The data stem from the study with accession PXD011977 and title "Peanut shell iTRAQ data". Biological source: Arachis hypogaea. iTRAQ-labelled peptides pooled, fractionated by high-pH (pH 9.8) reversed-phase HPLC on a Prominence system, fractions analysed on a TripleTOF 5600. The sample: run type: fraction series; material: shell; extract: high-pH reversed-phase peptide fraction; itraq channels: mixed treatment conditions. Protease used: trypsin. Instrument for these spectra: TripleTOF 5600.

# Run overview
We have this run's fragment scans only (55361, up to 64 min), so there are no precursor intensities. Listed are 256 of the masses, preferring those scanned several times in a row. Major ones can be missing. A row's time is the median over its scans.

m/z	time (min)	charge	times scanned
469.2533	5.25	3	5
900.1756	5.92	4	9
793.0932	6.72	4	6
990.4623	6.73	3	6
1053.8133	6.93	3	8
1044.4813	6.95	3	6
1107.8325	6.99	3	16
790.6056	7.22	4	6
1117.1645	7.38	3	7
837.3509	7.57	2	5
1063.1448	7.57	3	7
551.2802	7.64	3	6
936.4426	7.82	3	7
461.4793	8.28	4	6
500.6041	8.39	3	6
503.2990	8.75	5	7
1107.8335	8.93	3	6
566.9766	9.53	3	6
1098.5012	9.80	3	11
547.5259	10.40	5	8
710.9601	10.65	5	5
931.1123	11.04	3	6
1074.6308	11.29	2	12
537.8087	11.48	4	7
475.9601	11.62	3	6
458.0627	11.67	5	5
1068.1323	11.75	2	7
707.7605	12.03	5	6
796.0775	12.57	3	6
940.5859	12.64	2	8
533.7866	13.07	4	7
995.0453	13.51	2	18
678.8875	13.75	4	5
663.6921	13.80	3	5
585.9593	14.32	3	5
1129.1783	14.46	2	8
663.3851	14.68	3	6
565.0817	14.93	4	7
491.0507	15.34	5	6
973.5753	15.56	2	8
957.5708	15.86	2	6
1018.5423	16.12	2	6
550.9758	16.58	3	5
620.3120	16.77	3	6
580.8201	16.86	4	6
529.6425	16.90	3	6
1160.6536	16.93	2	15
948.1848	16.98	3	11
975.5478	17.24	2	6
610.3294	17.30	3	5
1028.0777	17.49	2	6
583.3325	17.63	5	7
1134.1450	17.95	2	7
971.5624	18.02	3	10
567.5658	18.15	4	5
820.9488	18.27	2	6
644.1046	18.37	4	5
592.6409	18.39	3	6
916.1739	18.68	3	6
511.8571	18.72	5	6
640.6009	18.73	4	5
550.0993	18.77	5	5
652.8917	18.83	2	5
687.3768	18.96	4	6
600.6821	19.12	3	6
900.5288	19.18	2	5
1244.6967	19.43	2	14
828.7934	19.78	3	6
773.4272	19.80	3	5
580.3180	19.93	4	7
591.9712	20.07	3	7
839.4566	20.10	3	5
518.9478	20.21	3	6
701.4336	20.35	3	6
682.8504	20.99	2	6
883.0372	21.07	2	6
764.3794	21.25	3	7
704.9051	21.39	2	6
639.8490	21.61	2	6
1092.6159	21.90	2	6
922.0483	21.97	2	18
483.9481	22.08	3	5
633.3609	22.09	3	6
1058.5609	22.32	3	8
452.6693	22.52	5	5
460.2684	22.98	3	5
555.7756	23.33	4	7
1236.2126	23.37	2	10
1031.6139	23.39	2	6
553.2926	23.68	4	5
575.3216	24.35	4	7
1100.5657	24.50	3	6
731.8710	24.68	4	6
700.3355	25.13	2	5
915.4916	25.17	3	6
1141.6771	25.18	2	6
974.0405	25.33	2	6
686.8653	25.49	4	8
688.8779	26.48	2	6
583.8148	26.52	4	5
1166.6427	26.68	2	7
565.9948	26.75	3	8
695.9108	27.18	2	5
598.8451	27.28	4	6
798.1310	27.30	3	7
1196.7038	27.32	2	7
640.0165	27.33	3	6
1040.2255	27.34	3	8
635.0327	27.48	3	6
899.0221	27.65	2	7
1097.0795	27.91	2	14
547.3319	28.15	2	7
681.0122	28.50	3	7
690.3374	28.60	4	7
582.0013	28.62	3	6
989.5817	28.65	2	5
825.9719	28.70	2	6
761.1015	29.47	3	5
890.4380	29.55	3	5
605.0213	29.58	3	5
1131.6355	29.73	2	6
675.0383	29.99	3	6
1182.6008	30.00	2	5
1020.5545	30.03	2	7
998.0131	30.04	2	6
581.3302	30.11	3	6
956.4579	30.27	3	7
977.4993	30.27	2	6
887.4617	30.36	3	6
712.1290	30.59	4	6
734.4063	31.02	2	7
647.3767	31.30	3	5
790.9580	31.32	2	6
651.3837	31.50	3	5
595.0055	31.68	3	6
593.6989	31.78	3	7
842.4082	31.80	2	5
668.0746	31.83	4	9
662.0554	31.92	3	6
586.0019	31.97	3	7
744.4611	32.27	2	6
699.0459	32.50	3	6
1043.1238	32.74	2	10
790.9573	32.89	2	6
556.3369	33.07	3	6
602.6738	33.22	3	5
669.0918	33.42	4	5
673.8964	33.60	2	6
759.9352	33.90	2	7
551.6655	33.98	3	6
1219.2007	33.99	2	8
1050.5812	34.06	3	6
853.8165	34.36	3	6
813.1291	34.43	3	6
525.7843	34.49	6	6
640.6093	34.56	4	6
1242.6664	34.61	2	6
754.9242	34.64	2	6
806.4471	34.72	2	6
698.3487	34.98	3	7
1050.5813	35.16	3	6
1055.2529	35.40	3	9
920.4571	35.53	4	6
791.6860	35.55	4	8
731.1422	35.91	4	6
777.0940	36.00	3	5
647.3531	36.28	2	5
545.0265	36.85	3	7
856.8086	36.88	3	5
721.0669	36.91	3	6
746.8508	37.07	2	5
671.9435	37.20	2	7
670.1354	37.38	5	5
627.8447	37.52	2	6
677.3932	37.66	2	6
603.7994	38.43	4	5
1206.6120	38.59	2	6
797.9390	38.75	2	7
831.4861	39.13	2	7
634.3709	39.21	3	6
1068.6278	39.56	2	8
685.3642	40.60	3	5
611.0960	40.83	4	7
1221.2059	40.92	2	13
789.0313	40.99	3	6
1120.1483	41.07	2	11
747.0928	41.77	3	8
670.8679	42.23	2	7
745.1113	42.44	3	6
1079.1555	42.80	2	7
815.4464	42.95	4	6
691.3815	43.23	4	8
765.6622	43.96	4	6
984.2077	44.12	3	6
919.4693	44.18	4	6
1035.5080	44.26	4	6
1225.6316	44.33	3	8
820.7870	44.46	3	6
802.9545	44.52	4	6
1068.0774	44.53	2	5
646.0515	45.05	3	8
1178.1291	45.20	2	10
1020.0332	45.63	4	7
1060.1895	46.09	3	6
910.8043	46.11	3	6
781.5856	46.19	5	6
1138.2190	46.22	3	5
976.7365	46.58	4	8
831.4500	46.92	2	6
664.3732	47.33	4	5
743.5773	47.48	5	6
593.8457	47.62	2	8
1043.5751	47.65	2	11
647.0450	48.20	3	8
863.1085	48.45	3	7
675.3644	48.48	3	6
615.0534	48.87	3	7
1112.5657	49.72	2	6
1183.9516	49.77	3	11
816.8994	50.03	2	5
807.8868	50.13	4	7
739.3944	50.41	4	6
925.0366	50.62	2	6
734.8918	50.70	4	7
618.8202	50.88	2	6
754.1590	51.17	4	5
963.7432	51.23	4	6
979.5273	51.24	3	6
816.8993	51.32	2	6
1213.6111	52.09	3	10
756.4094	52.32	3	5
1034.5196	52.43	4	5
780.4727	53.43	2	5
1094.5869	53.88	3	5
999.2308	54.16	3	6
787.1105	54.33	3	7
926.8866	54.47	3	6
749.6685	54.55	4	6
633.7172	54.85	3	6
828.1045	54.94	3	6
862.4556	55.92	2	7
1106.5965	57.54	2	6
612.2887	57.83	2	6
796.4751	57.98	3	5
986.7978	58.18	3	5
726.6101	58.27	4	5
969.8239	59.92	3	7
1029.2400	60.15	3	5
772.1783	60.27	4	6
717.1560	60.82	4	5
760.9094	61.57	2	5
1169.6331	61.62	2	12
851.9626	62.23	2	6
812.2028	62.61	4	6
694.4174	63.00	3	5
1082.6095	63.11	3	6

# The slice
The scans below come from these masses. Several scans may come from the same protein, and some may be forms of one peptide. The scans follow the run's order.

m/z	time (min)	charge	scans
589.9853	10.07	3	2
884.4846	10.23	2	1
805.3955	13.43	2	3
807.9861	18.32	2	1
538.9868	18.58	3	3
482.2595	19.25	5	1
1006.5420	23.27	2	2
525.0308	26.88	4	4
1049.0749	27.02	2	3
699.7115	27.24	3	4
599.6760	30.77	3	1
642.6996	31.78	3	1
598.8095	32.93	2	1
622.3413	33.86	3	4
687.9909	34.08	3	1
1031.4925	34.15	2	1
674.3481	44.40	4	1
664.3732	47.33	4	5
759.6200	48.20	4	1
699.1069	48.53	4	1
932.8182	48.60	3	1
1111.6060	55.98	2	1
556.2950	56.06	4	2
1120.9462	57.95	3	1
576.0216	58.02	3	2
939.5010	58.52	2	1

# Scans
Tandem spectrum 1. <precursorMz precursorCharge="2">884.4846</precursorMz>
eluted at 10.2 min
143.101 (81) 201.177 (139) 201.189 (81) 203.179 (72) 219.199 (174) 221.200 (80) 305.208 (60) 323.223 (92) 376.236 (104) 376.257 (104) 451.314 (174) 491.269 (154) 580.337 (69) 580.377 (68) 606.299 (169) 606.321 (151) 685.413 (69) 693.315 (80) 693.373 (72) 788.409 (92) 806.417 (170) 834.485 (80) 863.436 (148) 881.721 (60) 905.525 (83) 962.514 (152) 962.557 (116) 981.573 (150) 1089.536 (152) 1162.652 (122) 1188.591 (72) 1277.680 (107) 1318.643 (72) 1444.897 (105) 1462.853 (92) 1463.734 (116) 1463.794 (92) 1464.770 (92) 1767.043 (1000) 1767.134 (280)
Interpreted peaks: 451.314 is y1, 905.525 is y5, 962.557 is y6, 1162.652 is y8, 1277.680 is y9, 491.269 is b2, 606.299 is b3, 806.417 is b5, 863.436 is b6, 1089.536 is b8, 1188.591 is b9, 788.409 is b5-H2O, 305.208 is whole tag
Assignment: (+304.21)-ADDSIGPEVEK(+304.21)
ID confidence: very strong

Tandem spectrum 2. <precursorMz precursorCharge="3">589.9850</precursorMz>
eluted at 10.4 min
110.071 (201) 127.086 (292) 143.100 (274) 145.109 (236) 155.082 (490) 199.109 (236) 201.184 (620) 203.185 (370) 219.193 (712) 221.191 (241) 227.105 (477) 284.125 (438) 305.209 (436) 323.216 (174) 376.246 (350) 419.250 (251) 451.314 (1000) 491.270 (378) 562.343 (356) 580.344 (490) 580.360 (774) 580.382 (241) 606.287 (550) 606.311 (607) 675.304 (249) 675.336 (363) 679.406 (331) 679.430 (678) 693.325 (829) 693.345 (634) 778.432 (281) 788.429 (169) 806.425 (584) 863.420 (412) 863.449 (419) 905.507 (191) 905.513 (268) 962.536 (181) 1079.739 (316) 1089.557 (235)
Same neutral mass as scan 1, in a different charge state and at about the same time. The peaks in common include scan 1's b2, b3, b5, b6, b8, y1, y5 and y6.
Interpreted peaks: 451.314 is y1, 580.360 is y2, 679.430 is y3, 905.513 is y5, 962.536 is y6, 376.246 is b1, 491.270 is b2, 606.311 is b3, 693.345 is b4, 806.425 is b5, 863.449 is b6, 1089.557 is b8, 562.343 is y2-H2O, 675.336 is b4-H2O, 127.086 is internal-GP-CO, 155.082 is internal-GP, 199.109 is internal-PE-CO, 227.105 is internal-PE, 284.125 is internal-GPE
Assignment: (+304.21)-ADDSIGPEVEK(+304.21)
ID confidence: very strong

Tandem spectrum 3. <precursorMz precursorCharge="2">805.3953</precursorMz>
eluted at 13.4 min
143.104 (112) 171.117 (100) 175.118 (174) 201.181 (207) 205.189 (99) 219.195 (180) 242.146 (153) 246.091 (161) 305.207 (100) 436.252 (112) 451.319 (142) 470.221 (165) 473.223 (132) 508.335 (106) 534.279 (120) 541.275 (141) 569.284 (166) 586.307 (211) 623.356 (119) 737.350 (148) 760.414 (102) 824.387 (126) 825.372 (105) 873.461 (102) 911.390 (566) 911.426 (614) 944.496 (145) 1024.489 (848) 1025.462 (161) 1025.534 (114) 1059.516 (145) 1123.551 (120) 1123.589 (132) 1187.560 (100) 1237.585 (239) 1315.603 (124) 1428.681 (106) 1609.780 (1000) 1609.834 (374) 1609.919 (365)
Interpreted peaks: 175.118 is y1, 873.461 is y9, 944.496 is y10, 1059.516 is y11, 436.252 is b1, 737.350 is b4
Assignment: (+304.21)-MDDAGGAVDEVAR
ID confidence: strong

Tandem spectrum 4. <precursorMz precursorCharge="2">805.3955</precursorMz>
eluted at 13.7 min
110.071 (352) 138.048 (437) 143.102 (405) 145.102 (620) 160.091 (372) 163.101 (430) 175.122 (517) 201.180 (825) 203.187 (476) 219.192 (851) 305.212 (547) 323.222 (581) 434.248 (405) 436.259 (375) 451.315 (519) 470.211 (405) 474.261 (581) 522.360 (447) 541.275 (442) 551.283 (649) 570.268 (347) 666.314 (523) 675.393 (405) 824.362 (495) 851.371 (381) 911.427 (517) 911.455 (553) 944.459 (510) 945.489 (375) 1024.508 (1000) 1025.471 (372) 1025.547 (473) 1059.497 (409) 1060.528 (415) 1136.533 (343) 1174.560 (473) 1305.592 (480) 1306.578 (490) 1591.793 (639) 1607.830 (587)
The same precursor as scan 3 and at about the same time. Recurring here: scan 3's b1, y1 and y11.
Interpreted peaks: 175.122 is y1, 474.261 is y4, 1059.497 is y11, 1174.560 is y12, 436.259 is b1, 551.283 is b2, 666.314 is b3, 851.371 is b6, 1136.533 is b9, 305.212 is whole tag
Assignment: (+304.21)-MDDAGGAVDEVAR
ID confidence: very strong

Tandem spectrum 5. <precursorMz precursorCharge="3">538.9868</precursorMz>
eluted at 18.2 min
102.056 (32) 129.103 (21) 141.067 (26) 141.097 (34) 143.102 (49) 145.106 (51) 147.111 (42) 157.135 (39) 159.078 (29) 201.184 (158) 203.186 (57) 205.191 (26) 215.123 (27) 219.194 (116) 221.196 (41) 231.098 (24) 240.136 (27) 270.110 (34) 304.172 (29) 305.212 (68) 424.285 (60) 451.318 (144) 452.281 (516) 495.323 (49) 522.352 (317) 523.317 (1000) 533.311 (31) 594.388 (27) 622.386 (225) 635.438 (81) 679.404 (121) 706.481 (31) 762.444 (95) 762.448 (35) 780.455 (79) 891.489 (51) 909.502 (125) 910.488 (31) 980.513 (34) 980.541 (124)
Interpreted peaks: 451.318 is y1, 522.352 is y2, 635.438 is y3, 706.481 is y4, 452.281 is b1, 523.317 is b2, 622.386 is b3, 679.404 is b4, 780.455 is b5, 909.502 is b6, 980.541 is b7, 762.444 is b5-H2O, 891.489 is b6-H2O, 424.285 is a1, 495.323 is a2, 594.388 is a3, 141.067 is internal-GT-H2O, 159.078 is internal-GT, 231.098 is internal-TE, 102.056 is E immonium, 305.212 is whole tag
Assignment: (+304.21)-FAVGTEAIAK(+304.21)
ID confidence: very strong

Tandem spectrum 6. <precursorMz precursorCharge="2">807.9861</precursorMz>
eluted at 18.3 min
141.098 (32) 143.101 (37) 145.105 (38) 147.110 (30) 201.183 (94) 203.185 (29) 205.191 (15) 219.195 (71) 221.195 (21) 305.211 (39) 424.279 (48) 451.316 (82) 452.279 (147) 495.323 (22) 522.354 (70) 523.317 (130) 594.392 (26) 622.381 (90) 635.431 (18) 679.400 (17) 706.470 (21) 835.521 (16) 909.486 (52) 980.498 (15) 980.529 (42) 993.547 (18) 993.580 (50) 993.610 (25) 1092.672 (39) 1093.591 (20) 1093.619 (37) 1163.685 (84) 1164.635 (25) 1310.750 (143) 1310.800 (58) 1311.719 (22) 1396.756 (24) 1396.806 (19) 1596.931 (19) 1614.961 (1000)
Same neutral mass as scan 5, in a different charge state and at about the same time. Shared peaks include that scan's b3, b4, b6, b7, y1, y2, y3 and y4.
Interpreted peaks: 451.316 is y1, 522.354 is y2, 635.431 is y3, 706.470 is y4, 835.521 is y5, 993.580 is y7, 1092.672 is y8, 1163.685 is y9, 452.279 is b1, 523.317 is b2, 622.381 is b3, 679.400 is b4, 909.486 is b6, 980.529 is b7, 1093.619 is b8, 1164.635 is b9, 424.279 is a1, 495.323 is a2, 594.392 is a3, 1614.961 is precursor, 305.211 is whole tag
Assignment: (+304.21)-FAVGTEAIAK(+304.21)
ID confidence: very strong

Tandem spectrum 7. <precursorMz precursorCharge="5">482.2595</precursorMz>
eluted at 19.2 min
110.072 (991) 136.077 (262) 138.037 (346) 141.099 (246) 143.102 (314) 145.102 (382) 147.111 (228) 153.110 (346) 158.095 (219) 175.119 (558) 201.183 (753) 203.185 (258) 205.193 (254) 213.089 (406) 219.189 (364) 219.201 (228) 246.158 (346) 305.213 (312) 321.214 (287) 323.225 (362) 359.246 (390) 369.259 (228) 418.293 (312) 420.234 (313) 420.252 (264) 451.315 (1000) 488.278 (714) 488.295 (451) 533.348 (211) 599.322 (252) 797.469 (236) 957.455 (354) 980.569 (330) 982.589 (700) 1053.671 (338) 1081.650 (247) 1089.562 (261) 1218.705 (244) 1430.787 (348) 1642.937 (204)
Interpreted peaks: 175.119 is y1, 246.158 is y2, 359.246 is y3, 488.278 is y4, 369.259 is b1^2, 982.589 is b3, 1081.650 is b4, 1218.705 is b5, 1430.787 is b7, 158.095 is y1-NH3, 599.322 is y5-H2O, 110.072 is H immonium
Assignment: (+304.21)-K(+304.21)MNVHPDVNFEELAR
ID confidence: very strong

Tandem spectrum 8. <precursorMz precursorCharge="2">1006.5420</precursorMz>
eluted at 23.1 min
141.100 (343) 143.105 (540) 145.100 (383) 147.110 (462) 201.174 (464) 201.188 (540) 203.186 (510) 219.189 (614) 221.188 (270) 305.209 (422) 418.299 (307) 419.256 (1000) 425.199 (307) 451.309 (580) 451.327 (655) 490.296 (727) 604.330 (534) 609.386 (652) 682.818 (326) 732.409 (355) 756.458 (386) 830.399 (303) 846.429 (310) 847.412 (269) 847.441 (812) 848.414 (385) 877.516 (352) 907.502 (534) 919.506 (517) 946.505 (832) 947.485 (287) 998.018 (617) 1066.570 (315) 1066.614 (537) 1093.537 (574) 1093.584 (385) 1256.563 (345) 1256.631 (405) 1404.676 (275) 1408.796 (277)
Interpreted peaks: 451.327 is y1, 609.386 is y3, 756.458 is y4, 919.506 is y5, 1066.570 is y6, 419.256 is b1, 490.296 is b2, 604.330 is b3, 732.409 is b4, 847.412 is b5, 946.505 is b6, 1093.537 is b7, 1256.631 is b8, 830.399 is b5-NH3, 998.018 is precursor-NH3^2
Assignment: (+304.21)-NANQDVFYFSAK(+304.21)
ID confidence: very strong

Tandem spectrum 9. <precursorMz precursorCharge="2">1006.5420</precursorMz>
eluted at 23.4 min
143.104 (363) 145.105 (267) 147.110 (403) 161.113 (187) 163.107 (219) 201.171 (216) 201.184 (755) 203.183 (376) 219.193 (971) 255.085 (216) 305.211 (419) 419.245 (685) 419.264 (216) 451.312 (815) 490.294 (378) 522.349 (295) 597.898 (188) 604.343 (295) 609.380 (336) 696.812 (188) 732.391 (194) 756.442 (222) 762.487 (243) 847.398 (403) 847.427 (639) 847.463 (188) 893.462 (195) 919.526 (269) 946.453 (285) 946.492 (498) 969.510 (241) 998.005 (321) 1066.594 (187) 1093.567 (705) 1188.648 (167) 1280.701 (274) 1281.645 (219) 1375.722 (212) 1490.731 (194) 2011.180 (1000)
The same precursor as scan 8 and at about the same time. Shared peaks include that scan's b3, b4, b5, b6, y3, y4, y5 and y6.
Interpreted peaks: 451.312 is y1, 522.349 is y2, 609.380 is y3, 756.442 is y4, 919.526 is y5, 1066.594 is y6, 1280.701 is y8, 419.264 is b1, 490.294 is b2, 604.343 is b3, 732.391 is b4, 847.427 is b5, 946.492 is b6, 1093.567 is b7, 1490.731 is b10, 998.005 is precursor-NH3^2, 305.211 is whole tag
Assignment: (+304.21)-NANQDVFYFSAK(+304.21)
ID confidence: very strong

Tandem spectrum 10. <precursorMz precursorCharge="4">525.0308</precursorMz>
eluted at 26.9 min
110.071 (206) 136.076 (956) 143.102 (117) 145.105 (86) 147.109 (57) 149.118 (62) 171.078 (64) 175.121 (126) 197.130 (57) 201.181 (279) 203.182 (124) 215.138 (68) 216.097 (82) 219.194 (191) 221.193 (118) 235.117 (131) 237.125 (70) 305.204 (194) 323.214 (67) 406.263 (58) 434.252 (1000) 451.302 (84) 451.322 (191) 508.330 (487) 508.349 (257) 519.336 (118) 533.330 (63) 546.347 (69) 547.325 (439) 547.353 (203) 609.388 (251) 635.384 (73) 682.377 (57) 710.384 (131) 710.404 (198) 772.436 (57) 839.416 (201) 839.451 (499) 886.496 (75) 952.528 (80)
Interpreted peaks: 451.322 is y1, 508.349 is y2, 609.388 is y3, 772.436 is y4, 886.496 is y5, 434.252 is b1, 710.404 is b3, 839.451 is b4, 952.528 is b5, 406.263 is a1, 519.336 is a2, 216.097 is internal-TN, 136.076 is Y immonium
Assignment: (+304.21)-ELYEIASTNYTGK(+304.21)
ID confidence: very strong

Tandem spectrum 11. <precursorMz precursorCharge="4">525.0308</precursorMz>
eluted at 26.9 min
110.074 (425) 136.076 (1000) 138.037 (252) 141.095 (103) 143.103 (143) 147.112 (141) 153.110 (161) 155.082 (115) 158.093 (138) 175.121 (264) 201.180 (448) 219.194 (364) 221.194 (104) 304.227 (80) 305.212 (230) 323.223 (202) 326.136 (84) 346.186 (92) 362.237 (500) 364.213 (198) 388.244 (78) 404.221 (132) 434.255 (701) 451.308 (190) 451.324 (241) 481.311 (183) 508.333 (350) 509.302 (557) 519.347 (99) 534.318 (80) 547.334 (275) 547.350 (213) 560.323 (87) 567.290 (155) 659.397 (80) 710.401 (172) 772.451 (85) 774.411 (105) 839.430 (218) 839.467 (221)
The same precursor as scan 10 and at about the same time. The peaks in common include that scan's b1, b3, y1 and y4.
Interpreted peaks: 451.324 is y1, 508.333 is y2, 772.451 is y4, 434.255 is b1, 547.334 is b2, 710.401 is b3, 839.430 is b4, 519.347 is a2, 136.076 is Y immonium, 305.212 is whole tag
Assignment: (+304.21)-ELYEIASTNYTGK(+304.21)
ID confidence: very strong

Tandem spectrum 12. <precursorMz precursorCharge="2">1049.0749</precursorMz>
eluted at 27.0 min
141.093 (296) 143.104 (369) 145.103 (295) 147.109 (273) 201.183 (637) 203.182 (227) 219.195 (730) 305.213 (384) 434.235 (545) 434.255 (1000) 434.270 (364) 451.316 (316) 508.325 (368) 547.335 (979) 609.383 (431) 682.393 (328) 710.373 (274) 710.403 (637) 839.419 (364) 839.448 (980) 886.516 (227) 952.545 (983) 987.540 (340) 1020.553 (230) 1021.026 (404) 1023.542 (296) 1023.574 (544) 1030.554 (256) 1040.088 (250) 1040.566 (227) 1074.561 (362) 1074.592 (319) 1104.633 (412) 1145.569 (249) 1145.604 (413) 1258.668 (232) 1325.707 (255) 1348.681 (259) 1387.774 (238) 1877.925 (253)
The same neutral mass as scan 10, in a different charge state and at about the same time. Shared peaks include scan 10's b1, b3, b4, b5, y1 and y3.
Interpreted peaks: 451.316 is y1, 609.383 is y3, 987.540 is y6, 1074.561 is y7, 1145.604 is y8, 434.255 is b1, 547.335 is b2, 710.403 is b3, 839.448 is b4, 952.545 is b5, 1023.574 is b6, 1325.707 is b9, 1040.566 is precursor-NH3^2, 305.213 is whole tag
Assignment: (+304.21)-ELYEIASTNYTGK(+304.21)
ID confidence: very strong

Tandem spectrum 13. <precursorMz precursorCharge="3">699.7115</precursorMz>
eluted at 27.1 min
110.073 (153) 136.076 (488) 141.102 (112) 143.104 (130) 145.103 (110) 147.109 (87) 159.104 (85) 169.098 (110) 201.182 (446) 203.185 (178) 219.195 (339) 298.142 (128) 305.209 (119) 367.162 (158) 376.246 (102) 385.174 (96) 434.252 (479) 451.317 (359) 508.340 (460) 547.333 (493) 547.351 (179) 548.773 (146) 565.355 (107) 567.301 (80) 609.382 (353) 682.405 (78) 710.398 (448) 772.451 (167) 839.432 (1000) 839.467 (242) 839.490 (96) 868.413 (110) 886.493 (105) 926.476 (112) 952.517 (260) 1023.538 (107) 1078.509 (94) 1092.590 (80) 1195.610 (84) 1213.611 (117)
The same neutral mass as scan 10, at another charge and at about the same time. The peaks in common include scan 10's b3, b4, b5, y1, y2, y3, y4 and y5.
Interpreted peaks: 451.317 is y1, 508.340 is y2, 609.382 is y3, 772.451 is y4, 886.493 is y5, 434.252 is b1, 547.333 is b2, 710.398 is b3, 839.432 is b4, 952.517 is b5, 1092.590 is b7-H2O, 682.405 is a3, 136.076 is Y immonium, 305.209 is whole tag
Assignment: (+304.21)-ELYEIASTNYTGK(+304.21)
ID confidence: very strong

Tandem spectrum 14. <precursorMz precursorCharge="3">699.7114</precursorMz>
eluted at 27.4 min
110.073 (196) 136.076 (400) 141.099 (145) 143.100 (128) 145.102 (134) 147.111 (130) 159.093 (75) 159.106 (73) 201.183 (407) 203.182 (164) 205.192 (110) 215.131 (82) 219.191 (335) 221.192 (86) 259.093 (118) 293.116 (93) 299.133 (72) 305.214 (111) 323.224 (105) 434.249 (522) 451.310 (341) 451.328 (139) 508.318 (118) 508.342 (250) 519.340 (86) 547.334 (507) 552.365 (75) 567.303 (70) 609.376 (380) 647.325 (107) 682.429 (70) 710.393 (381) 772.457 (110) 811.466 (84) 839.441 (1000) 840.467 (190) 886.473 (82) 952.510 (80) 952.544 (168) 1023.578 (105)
Same precursor as scan 13 and at about the same time. The peaks in common include scan 13's b2, b3, b4, y1, y2, y3, y4 and y5.
Interpreted peaks: 451.310 is y1, 508.342 is y2, 609.376 is y3, 772.457 is y4, 886.473 is y5, 434.249 is b1, 547.334 is b2, 710.393 is b3, 839.441 is b4, 952.544 is b5, 1023.578 is b6, 519.340 is a2, 136.076 is Y immonium
Assignment: (+304.21)-ELYEIASTNYTGK(+304.21)
ID confidence: very strong

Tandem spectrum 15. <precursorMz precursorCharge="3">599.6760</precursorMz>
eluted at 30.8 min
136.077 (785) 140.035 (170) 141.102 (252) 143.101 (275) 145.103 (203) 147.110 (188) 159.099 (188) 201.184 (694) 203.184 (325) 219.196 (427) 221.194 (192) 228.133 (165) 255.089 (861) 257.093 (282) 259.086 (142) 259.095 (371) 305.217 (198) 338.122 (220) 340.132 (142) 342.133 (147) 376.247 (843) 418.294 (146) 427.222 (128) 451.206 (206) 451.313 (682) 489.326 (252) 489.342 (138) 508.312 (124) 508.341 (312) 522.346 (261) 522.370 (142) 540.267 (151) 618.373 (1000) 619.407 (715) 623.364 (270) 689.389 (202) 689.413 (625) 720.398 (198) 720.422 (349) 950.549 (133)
Interpreted peaks: 451.313 is y1, 522.346 is y2, 619.407 is y3, 376.247 is b1, 489.326 is b2, 618.373 is b3, 689.413 is b4
Assignment: (+304.21)-ALEAFNLDPAK(+304.21)
ID confidence: very strong

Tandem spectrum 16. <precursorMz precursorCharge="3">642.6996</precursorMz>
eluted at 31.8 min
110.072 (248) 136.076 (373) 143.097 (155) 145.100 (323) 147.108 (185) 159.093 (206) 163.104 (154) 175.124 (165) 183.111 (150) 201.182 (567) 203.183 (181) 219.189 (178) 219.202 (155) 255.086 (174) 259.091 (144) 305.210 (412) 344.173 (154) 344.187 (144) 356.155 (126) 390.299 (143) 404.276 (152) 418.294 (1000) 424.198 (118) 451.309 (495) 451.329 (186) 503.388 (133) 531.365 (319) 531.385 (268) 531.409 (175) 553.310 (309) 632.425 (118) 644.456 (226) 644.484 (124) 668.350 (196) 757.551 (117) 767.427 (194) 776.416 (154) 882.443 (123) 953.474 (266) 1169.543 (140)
Interpreted peaks: 553.310 is y5, 668.350 is y6, 767.427 is y7, 882.443 is y8, 953.474 is y9, 1169.543 is y11, 418.294 is b1, 531.385 is b2, 644.456 is b3, 757.551 is b4, 390.299 is a1, 503.388 is a2, 110.072 is H immonium, 305.210 is whole tag
Assignment: (+304.21)-IIILTDADVDGAHIR
ID confidence: very strong

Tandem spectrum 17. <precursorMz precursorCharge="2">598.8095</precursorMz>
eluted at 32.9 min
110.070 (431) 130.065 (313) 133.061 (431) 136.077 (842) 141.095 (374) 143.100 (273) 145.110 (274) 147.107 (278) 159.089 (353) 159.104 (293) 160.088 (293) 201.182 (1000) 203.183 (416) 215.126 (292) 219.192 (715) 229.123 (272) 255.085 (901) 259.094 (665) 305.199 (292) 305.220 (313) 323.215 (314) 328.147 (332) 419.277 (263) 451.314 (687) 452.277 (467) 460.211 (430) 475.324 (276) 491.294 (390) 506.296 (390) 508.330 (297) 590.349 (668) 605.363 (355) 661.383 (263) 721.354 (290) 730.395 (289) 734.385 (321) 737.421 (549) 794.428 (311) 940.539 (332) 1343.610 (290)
Interpreted peaks: 133.061 is y1, 460.211 is y4, 491.294 is b1, 590.349 is b2, 737.421 is b3, 159.089 is W immonium
Assignment: (+304.21)-WVFPETN
ID confidence: strong

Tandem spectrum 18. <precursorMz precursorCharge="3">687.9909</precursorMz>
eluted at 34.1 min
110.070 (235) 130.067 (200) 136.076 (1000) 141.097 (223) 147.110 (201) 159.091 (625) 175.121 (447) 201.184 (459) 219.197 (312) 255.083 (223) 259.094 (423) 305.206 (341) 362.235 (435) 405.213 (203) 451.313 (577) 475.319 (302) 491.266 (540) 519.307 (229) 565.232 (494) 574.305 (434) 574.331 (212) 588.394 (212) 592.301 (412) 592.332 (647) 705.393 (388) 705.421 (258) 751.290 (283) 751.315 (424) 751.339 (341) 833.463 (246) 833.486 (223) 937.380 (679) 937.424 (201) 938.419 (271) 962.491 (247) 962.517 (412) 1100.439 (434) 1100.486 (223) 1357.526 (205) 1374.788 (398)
Interpreted peaks: 175.121 is y1, 405.213 is y3, 565.232 is y4, 751.315 is y5, 937.380 is y6, 362.235 is b1, 592.332 is b3, 705.421 is b4, 833.463 is b5, 962.517 is b6, 574.305 is b3-H2O, 136.076 is Y immonium, 159.091 is W immonium
Assignment: (+304.21)-GETLQEYWWC(+57.02)TER
ID confidence: very strong

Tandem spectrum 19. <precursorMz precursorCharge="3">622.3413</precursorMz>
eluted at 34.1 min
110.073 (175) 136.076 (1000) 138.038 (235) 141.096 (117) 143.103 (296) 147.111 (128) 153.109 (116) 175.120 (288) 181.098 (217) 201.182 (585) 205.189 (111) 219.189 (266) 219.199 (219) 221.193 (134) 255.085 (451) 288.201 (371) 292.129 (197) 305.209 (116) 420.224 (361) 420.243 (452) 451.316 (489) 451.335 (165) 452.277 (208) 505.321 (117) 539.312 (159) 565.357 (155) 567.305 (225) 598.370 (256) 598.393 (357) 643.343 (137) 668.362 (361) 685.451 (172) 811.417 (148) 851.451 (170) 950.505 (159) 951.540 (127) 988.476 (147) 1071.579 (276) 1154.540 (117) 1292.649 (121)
Interpreted peaks: 451.316 is y1, 598.393 is y2, 452.277 is b1, 539.312 is b2, 668.362 is b3, 1154.540 is b8, 305.209 is whole tag
Assignment: (+304.21)-FSELSGNDIFK(+304.21)
ID confidence: strong

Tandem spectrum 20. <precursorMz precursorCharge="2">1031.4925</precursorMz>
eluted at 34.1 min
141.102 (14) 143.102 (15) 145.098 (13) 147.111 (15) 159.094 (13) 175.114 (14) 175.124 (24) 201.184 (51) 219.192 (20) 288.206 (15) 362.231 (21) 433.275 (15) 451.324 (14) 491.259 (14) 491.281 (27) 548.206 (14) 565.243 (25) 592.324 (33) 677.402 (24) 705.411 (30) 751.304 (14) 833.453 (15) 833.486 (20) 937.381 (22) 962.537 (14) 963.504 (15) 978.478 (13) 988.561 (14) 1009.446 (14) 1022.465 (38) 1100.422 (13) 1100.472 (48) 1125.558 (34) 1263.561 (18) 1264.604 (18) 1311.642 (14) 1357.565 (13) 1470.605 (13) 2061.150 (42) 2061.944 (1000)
The same neutral mass as scan 18, in a different charge state and at about the same time. Recurring here: that scan's b1, b3, b4, b5, y4 and y6.
Interpreted peaks: 565.243 is y4, 937.381 is y6, 1100.472 is y7, 1357.565 is y9, 362.231 is b1, 491.281 is b2, 592.324 is b3, 705.411 is b4, 833.453 is b5, 1125.558 is b7, 1311.642 is b8, 548.206 is y4-NH3, 1022.465 is precursor-H2O^2, 159.094 is W immonium
Assignment: (+304.21)-GETLQEYWWC(+57.02)TER
ID confidence: very strong

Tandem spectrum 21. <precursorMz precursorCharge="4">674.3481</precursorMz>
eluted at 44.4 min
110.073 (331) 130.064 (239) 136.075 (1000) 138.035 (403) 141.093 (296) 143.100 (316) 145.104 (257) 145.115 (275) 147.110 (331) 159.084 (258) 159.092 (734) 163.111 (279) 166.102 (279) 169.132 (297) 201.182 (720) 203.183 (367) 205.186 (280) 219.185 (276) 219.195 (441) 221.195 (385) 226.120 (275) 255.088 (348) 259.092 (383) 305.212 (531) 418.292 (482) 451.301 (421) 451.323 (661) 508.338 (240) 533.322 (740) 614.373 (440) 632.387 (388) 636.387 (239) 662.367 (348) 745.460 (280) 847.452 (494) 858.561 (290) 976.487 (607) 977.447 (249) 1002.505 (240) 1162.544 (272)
Interpreted peaks: 451.323 is y1, 614.373 is y2, 418.292 is b1, 533.322 is b2, 662.367 is b3, 847.452 is b5, 976.487 is b6, 136.075 is Y immonium, 159.092 is W immonium, 305.212 is whole tag
Assignment: (+304.21)-IDEANEWIYSGINN(+0.98)GVYK(+304.21)
ID confidence: weak
Not ruled out: (+304.21)-IDEANEWIYSGIN(+0.98)NGVYK(+304.21) (very weak); (+304.21)-IDEANEWIYSGINNGVYK(+304.21) at M+1 (very weak)

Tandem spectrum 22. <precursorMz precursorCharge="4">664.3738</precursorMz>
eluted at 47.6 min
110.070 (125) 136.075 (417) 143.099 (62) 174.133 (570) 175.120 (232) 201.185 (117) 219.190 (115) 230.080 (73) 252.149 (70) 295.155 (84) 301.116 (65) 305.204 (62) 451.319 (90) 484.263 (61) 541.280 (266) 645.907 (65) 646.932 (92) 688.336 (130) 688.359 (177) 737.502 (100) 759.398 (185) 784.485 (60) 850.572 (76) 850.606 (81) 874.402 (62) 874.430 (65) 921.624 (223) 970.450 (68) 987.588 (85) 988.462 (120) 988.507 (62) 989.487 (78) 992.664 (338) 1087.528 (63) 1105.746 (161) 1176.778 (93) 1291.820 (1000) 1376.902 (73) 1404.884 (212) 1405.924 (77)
Interpreted peaks: 175.120 is y1, 484.263 is y4, 541.280 is y5, 688.359 is y6, 759.398 is y7, 874.430 is y8, 988.462 is y9, 1087.528 is y10, 737.502 is b1, 850.606 is b2, 921.624 is b3, 992.664 is b4, 1105.746 is b5, 1176.778 is b6, 1291.820 is b7, 1404.884 is b8, 784.485 is b9^2, 295.155 is y2-NH3, 970.450 is y9-H2O, 1376.902 is a8, 301.116 is internal-NDA, 110.070 is H immonium, 136.075 is Y immonium
Assignment: (+304.21)-K(+304.21)LAALADLYVNDAFGTAHR
ID confidence: very strong

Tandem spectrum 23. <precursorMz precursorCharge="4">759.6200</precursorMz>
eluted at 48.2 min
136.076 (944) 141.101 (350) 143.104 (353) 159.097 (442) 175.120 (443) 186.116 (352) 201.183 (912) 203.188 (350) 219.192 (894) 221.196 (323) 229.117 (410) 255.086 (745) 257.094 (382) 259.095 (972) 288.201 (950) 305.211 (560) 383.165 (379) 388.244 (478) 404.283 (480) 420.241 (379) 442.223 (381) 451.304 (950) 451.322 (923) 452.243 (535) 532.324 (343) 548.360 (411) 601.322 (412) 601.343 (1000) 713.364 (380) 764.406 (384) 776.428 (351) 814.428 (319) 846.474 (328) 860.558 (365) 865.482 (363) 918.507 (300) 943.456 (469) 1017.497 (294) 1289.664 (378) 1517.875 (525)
Interpreted peaks: 175.120 is y1, 288.201 is y2, 601.322 is y5, 764.406 is y6, 1289.664 is y11, 452.243 is b1, 713.364 is b3, 943.456 is b5, 136.076 is Y immonium, 305.211 is whole tag
Assignment: (+304.21)-M(+15.99)FNTEFNDIAENPSLDLYPTDLR
ID confidence: strong

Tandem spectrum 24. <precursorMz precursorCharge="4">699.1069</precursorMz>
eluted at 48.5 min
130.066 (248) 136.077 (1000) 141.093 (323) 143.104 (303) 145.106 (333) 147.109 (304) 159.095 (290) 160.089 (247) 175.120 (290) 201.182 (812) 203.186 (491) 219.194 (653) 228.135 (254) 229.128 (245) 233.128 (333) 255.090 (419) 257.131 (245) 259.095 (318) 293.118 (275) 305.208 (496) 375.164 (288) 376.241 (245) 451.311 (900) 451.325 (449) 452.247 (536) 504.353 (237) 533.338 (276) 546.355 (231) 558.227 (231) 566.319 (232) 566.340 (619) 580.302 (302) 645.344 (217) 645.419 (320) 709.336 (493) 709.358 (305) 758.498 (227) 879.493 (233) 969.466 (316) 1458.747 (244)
Interpreted peaks: 451.311 is y1, 566.340 is y2, 879.493 is y5, 452.247 is b1, 580.302 is b2, 709.358 is b3, 969.466 is b5, 645.344 is b3-CH4SO, 375.164 is internal-PYN, 136.077 is Y immonium, 305.208 is whole tag
Assignment: (+304.21)-M(+15.99)QEPYNEAVQQLYEALDK(+304.21)
ID confidence: strong

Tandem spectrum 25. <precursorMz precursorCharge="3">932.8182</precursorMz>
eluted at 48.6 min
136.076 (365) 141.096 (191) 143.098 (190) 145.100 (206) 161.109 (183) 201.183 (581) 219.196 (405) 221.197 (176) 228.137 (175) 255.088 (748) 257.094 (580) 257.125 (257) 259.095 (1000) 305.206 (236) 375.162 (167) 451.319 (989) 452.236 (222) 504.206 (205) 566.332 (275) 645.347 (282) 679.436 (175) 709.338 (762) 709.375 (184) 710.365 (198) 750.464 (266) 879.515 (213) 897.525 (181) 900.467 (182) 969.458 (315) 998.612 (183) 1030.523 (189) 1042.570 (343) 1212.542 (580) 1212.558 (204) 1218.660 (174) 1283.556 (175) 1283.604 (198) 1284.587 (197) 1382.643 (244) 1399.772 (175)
Interpreted peaks: 451.319 is y1, 679.436 is y3, 750.464 is y4, 879.515 is y5, 1042.570 is y6, 709.338 is b3, 969.458 is b5, 1212.558 is b7, 1283.604 is b8, 1382.643 is b9, 645.347 is b3-CH4SO, 504.206 is internal-EPYN, 136.076 is Y immonium
Assignment: (+304.21)-M(+15.99)QEPYNEAVQQLYEALDK(+304.21) at M+3
ID confidence: strong

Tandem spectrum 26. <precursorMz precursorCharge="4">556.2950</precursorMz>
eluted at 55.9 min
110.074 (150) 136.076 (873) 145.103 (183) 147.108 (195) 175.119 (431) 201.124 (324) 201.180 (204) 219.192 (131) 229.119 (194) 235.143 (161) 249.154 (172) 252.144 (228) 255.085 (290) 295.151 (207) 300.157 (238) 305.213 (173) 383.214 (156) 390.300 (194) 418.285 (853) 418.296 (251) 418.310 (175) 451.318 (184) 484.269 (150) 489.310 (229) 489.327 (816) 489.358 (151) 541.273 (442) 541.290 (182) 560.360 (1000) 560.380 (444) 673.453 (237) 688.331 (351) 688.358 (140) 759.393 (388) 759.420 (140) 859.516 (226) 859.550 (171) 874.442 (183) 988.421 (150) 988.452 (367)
Relative to scan 22, the neutral mass is about 432.32 Da lighter. The peaks in common include scan 22's y1, y4, y5, y6, y7 and y9. Moved by the same mass: scan 22's b2 to 418.296 (b1 here), b7 to 859.516 (b6 here).
Interpreted peaks: 175.119 is y1, 383.214 is y3, 484.269 is y4, 541.290 is y5, 688.358 is y6, 759.393 is y7, 988.452 is y9, 418.296 is b1, 489.327 is b2, 560.380 is b3, 673.453 is b4, 859.516 is b6, 295.151 is y2-NH3, 390.300 is a1, 201.124 is internal-DL-CO, 229.119 is internal-DL, 300.157 is internal-LAD, 110.074 is H immonium, 136.076 is Y immonium, 305.213 is whole tag
Assignment: (+304.21)-LAALADLYVNDAFGTAHR
ID confidence: very strong

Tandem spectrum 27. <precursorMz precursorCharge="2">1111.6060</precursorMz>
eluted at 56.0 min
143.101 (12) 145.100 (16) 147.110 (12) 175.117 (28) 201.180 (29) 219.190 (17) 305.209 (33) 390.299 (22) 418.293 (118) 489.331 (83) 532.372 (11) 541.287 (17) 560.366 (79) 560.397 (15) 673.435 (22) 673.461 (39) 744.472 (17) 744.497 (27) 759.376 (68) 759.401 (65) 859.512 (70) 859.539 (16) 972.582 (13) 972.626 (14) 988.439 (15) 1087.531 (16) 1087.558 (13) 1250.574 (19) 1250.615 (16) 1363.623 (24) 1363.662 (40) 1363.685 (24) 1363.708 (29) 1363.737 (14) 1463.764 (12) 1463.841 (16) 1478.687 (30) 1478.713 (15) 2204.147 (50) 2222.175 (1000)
The same neutral mass as scan 26, in a different charge state and at about the same time. Recurring here: that scan's b1, b2, b3, b4, b6, y1, y5 and y7.
Interpreted peaks: 175.117 is y1, 541.287 is y5, 759.401 is y7, 1087.531 is y10, 1250.574 is y11, 1363.685 is y12, 1478.713 is y13, 418.293 is b1, 489.331 is b2, 560.366 is b3, 673.461 is b4, 744.497 is b5, 859.512 is b6, 390.299 is a1, 532.372 is a3
Assignment: (+304.21)-LAALADLYVNDAFGTAHR
ID confidence: very strong

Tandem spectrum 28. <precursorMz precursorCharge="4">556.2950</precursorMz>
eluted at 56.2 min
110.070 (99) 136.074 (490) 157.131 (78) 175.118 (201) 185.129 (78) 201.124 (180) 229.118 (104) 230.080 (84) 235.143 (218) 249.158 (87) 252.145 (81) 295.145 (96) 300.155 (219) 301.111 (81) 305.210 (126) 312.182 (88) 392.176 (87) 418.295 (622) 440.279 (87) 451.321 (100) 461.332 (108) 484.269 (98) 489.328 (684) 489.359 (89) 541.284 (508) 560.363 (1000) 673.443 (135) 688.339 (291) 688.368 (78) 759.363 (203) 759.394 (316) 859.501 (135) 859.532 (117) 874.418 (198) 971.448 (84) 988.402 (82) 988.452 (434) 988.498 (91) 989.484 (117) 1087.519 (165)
Same precursor as scan 26 and at about the same time. The peaks in common include that scan's b2, b4, b6, y1, y4, y5, y7 and y9.
Interpreted peaks: 175.118 is y1, 312.182 is y2, 484.269 is y4, 541.284 is y5, 688.339 is y6, 759.394 is y7, 874.418 is y8, 988.452 is y9, 1087.519 is y10, 418.295 is b1, 489.328 is b2, 560.363 is b3, 673.443 is b4, 859.532 is b6, 971.448 is y9-NH3, 461.332 is a2, 185.129 is internal-AL, 201.124 is internal-DL-CO, 229.118 is internal-DL, 300.155 is internal-LAD, 301.111 is internal-NDA, 110.070 is H immonium, 136.074 is Y immonium, 305.210 is whole tag
Assignment: (+304.21)-LAALADLYVNDAFGTAHR
ID confidence: very strong

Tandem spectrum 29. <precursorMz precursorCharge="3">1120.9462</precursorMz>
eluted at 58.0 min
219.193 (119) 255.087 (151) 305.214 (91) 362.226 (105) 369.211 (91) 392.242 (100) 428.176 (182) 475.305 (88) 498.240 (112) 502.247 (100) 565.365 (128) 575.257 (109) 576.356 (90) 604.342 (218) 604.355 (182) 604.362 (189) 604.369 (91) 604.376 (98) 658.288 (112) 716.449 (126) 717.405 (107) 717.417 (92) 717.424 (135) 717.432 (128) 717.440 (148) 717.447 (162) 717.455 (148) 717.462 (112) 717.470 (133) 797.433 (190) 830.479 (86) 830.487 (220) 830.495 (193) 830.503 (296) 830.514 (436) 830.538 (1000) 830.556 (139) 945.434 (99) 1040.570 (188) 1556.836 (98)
Interpreted peaks: 565.365 is y2, 797.433 is y4, 1040.570 is y7, 604.362 is b3, 717.447 is b4, 830.538 is b5, 576.356 is a3, 428.176 is internal-PSEN, 305.214 is whole tag
Assignment: (+304.21)-GLELIPSENFTSLSVMQAVGSVMTNK(+304.21)
ID confidence: weak

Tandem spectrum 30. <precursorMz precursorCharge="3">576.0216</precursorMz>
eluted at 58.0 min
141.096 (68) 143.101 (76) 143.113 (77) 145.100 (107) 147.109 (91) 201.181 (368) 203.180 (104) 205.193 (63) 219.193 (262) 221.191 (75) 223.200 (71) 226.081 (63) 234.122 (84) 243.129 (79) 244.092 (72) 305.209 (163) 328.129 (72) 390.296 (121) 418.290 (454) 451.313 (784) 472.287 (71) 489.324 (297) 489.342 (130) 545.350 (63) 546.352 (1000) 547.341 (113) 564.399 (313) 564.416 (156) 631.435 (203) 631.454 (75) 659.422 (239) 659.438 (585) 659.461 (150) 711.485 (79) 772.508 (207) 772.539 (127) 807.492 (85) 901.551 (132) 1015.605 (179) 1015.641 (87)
Interpreted peaks: 451.313 is y1, 564.399 is y2, 711.485 is y3, 418.290 is b1, 489.342 is b2, 546.352 is b3, 659.438 is b4, 772.508 is b5, 901.551 is b6, 1015.605 is b7, 390.296 is a1, 226.081 is internal-EN-H2O, 244.092 is internal-EN, 305.209 is whole tag
Assignment: (+304.21)-LAGLLENFIK(+304.21)
ID confidence: very strong

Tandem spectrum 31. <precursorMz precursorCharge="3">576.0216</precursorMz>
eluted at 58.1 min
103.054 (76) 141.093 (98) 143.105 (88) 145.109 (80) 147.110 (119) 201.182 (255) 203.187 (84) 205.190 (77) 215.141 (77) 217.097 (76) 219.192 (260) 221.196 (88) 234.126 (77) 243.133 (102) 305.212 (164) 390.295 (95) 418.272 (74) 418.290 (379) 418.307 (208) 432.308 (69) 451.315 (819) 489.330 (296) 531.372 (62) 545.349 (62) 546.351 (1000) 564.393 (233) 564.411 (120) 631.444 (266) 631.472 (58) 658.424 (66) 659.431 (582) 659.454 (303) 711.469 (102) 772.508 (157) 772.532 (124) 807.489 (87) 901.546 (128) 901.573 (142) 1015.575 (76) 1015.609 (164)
Same precursor as scan 30 and at about the same time. Shared peaks include scan 30's b1, b2, b3, b4, b7, y1, y2 and y3.
Interpreted peaks: 451.315 is y1, 564.393 is y2, 711.469 is y3, 418.290 is b1, 489.330 is b2, 546.351 is b3, 659.431 is b4, 772.532 is b5, 901.573 is b6, 1015.609 is b7, 390.295 is a1, 631.444 is a4, 243.133 is internal-LE, 305.212 is whole tag
Assignment: (+304.21)-LAGLLENFIK(+304.21)
ID confidence: very strong

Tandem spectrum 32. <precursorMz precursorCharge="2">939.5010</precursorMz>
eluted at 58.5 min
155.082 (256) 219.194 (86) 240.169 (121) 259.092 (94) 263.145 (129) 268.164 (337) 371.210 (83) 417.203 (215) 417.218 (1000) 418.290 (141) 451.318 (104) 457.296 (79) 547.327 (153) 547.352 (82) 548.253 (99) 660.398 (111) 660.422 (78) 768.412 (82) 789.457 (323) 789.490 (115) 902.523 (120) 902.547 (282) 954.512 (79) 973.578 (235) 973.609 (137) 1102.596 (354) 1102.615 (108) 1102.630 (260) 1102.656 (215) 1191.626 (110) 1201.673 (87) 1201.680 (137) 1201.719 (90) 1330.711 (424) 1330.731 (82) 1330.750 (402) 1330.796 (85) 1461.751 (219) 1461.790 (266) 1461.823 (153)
Interpreted peaks: 263.145 is y2, 417.218 is y4, 548.253 is y5, 418.290 is b1, 660.422 is b3, 789.457 is b4, 902.547 is b5, 973.578 is b6, 1102.630 is b7, 1201.680 is b8, 1330.750 is b9, 1461.790 is b10, 155.082 is internal-PG, 268.164 is internal-PGL
Assignment: (+304.21)-LEIELAEVEMPGLM
ID confidence: very strong

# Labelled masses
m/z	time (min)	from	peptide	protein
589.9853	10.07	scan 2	(+304.21)-ADDSIGPEVEK(+304.21)	Phosphoglycerate kinase (A0A444Y0K3)
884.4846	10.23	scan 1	(+304.21)-ADDSIGPEVEK(+304.21)	Phosphoglycerate kinase (A0A444Y0K3)
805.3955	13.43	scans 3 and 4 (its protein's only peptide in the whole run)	(+304.21)-MDDAGGAVDEVAR	PB1-like domain-containing protein (A0A445DSH7) (rests on one peptide)
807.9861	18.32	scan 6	(+304.21)-FAVGTEAIAK(+304.21)	Phosphoglycerate kinase (A0A444Y0K3)
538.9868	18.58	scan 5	(+304.21)-FAVGTEAIAK(+304.21)	Phosphoglycerate kinase (A0A444Y0K3)
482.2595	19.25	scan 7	(+304.21)-K(+304.21)MNVHPDVNFEELAR	AAA+ ATPase domain-containing protein (A0A444YJW3)
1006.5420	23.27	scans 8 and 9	(+304.21)-NANQDVFYFSAK(+304.21)	Beta-adaptin-like protein (A0A445E2J5)
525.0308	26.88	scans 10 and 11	(+304.21)-ELYEIASTNYTGK(+304.21)	GST C-terminal domain-containing protein (A0A444ZJ26)
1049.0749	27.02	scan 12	(+304.21)-ELYEIASTNYTGK(+304.21)	GST C-terminal domain-containing protein (A0A444ZJ26)
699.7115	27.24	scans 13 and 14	(+304.21)-ELYEIASTNYTGK(+304.21)	GST C-terminal domain-containing protein (A0A444ZJ26)
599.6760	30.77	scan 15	(+304.21)-ALEAFNLDPAK(+304.21)	Serine hydroxymethyltransferase (A0A444Y9V9)
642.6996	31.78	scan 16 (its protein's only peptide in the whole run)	(+304.21)-IIILTDADVDGAHIR	DNA gyrase subunit B (A0A445CM04) (rests on one peptide)
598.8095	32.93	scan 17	(+304.21)-WVFPETN	Adenosylhomocysteinase (A0A444ZRU7)
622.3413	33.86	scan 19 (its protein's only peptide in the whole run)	(+304.21)-FSELSGNDIFK(+304.21)	DUF4057 domain-containing protein (A0A445C9H3) (rests on one peptide)
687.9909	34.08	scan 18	(+304.21)-GETLQEYWWC(+57.02)TER	Adenosylhomocysteinase (A0A444ZRU7)
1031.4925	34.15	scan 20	(+304.21)-GETLQEYWWC(+57.02)TER	Adenosylhomocysteinase (A0A444ZRU7)
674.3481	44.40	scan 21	(+304.21)-IDEANEWIYSGINN(+0.98)GVYK(+304.21) (uncertain)	GST C-terminal domain-containing protein (A0A444ZJ26)
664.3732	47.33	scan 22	(+304.21)-K(+304.21)LAALADLYVNDAFGTAHR	Phosphoglycerate kinase (A0A444Y0K3)
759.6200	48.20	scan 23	(+304.21)-M(+15.99)FNTEFNDIAENPSLDLYPTDLR	GST C-terminal domain-containing protein (A0A444ZJ26)
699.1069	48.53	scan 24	(+304.21)-M(+15.99)QEPYNEAVQQLYEALDK(+304.21)	GST C-terminal domain-containing protein (A0A444ZJ26)
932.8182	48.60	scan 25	(+304.21)-M(+15.99)QEPYNEAVQQLYEALDK(+304.21) at M+3	GST C-terminal domain-containing protein (A0A444ZJ26)
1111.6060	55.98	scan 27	(+304.21)-LAALADLYVNDAFGTAHR	Phosphoglycerate kinase (A0A444Y0K3)
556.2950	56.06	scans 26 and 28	(+304.21)-LAALADLYVNDAFGTAHR	Phosphoglycerate kinase (A0A444Y0K3)
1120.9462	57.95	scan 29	(+304.21)-GLELIPSENFTSLSVMQAVGSVMTNK(+304.21) (uncertain)	Serine hydroxymethyltransferase (A0A444Y9V9), if the peptide is right
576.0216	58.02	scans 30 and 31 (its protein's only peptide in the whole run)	(+304.21)-LAGLLENFIK(+304.21)	Methionyl-tRNA formyltransferase (A0A444YZ54) (rests on one peptide)
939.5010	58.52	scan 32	(+304.21)-LEIELAEVEMPGLM	Adenosylhomocysteinase (A0A444ZRU7)

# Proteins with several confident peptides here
- Scans 1, 2, 5, 6, 22, 26, 27 and 28: 4 peptides of Phosphoglycerate kinase (Ahy_B08g090730, A0A444Y0K3). These scans cover residues 177-187, 219-237 and 414-423 of its 488 residues.
- Scans 10, 11, 12, 13, 14, 21, 23, 24 and 25: 4 peptides of GST C-terminal domain-containing protein (Ahy_B04g070758, A0A444ZJ26). These scans cover residues 114-126, 151-173, 176-193 and 199-216 of its 325 residues.
- Scans 17, 18, 20 and 32: 3 peptides of Adenosylhomocysteinase (Ahy_B03g061767, A0A444ZRU7). These scans cover residues 27-40, 111-123 and 378-384 of its 485 residues.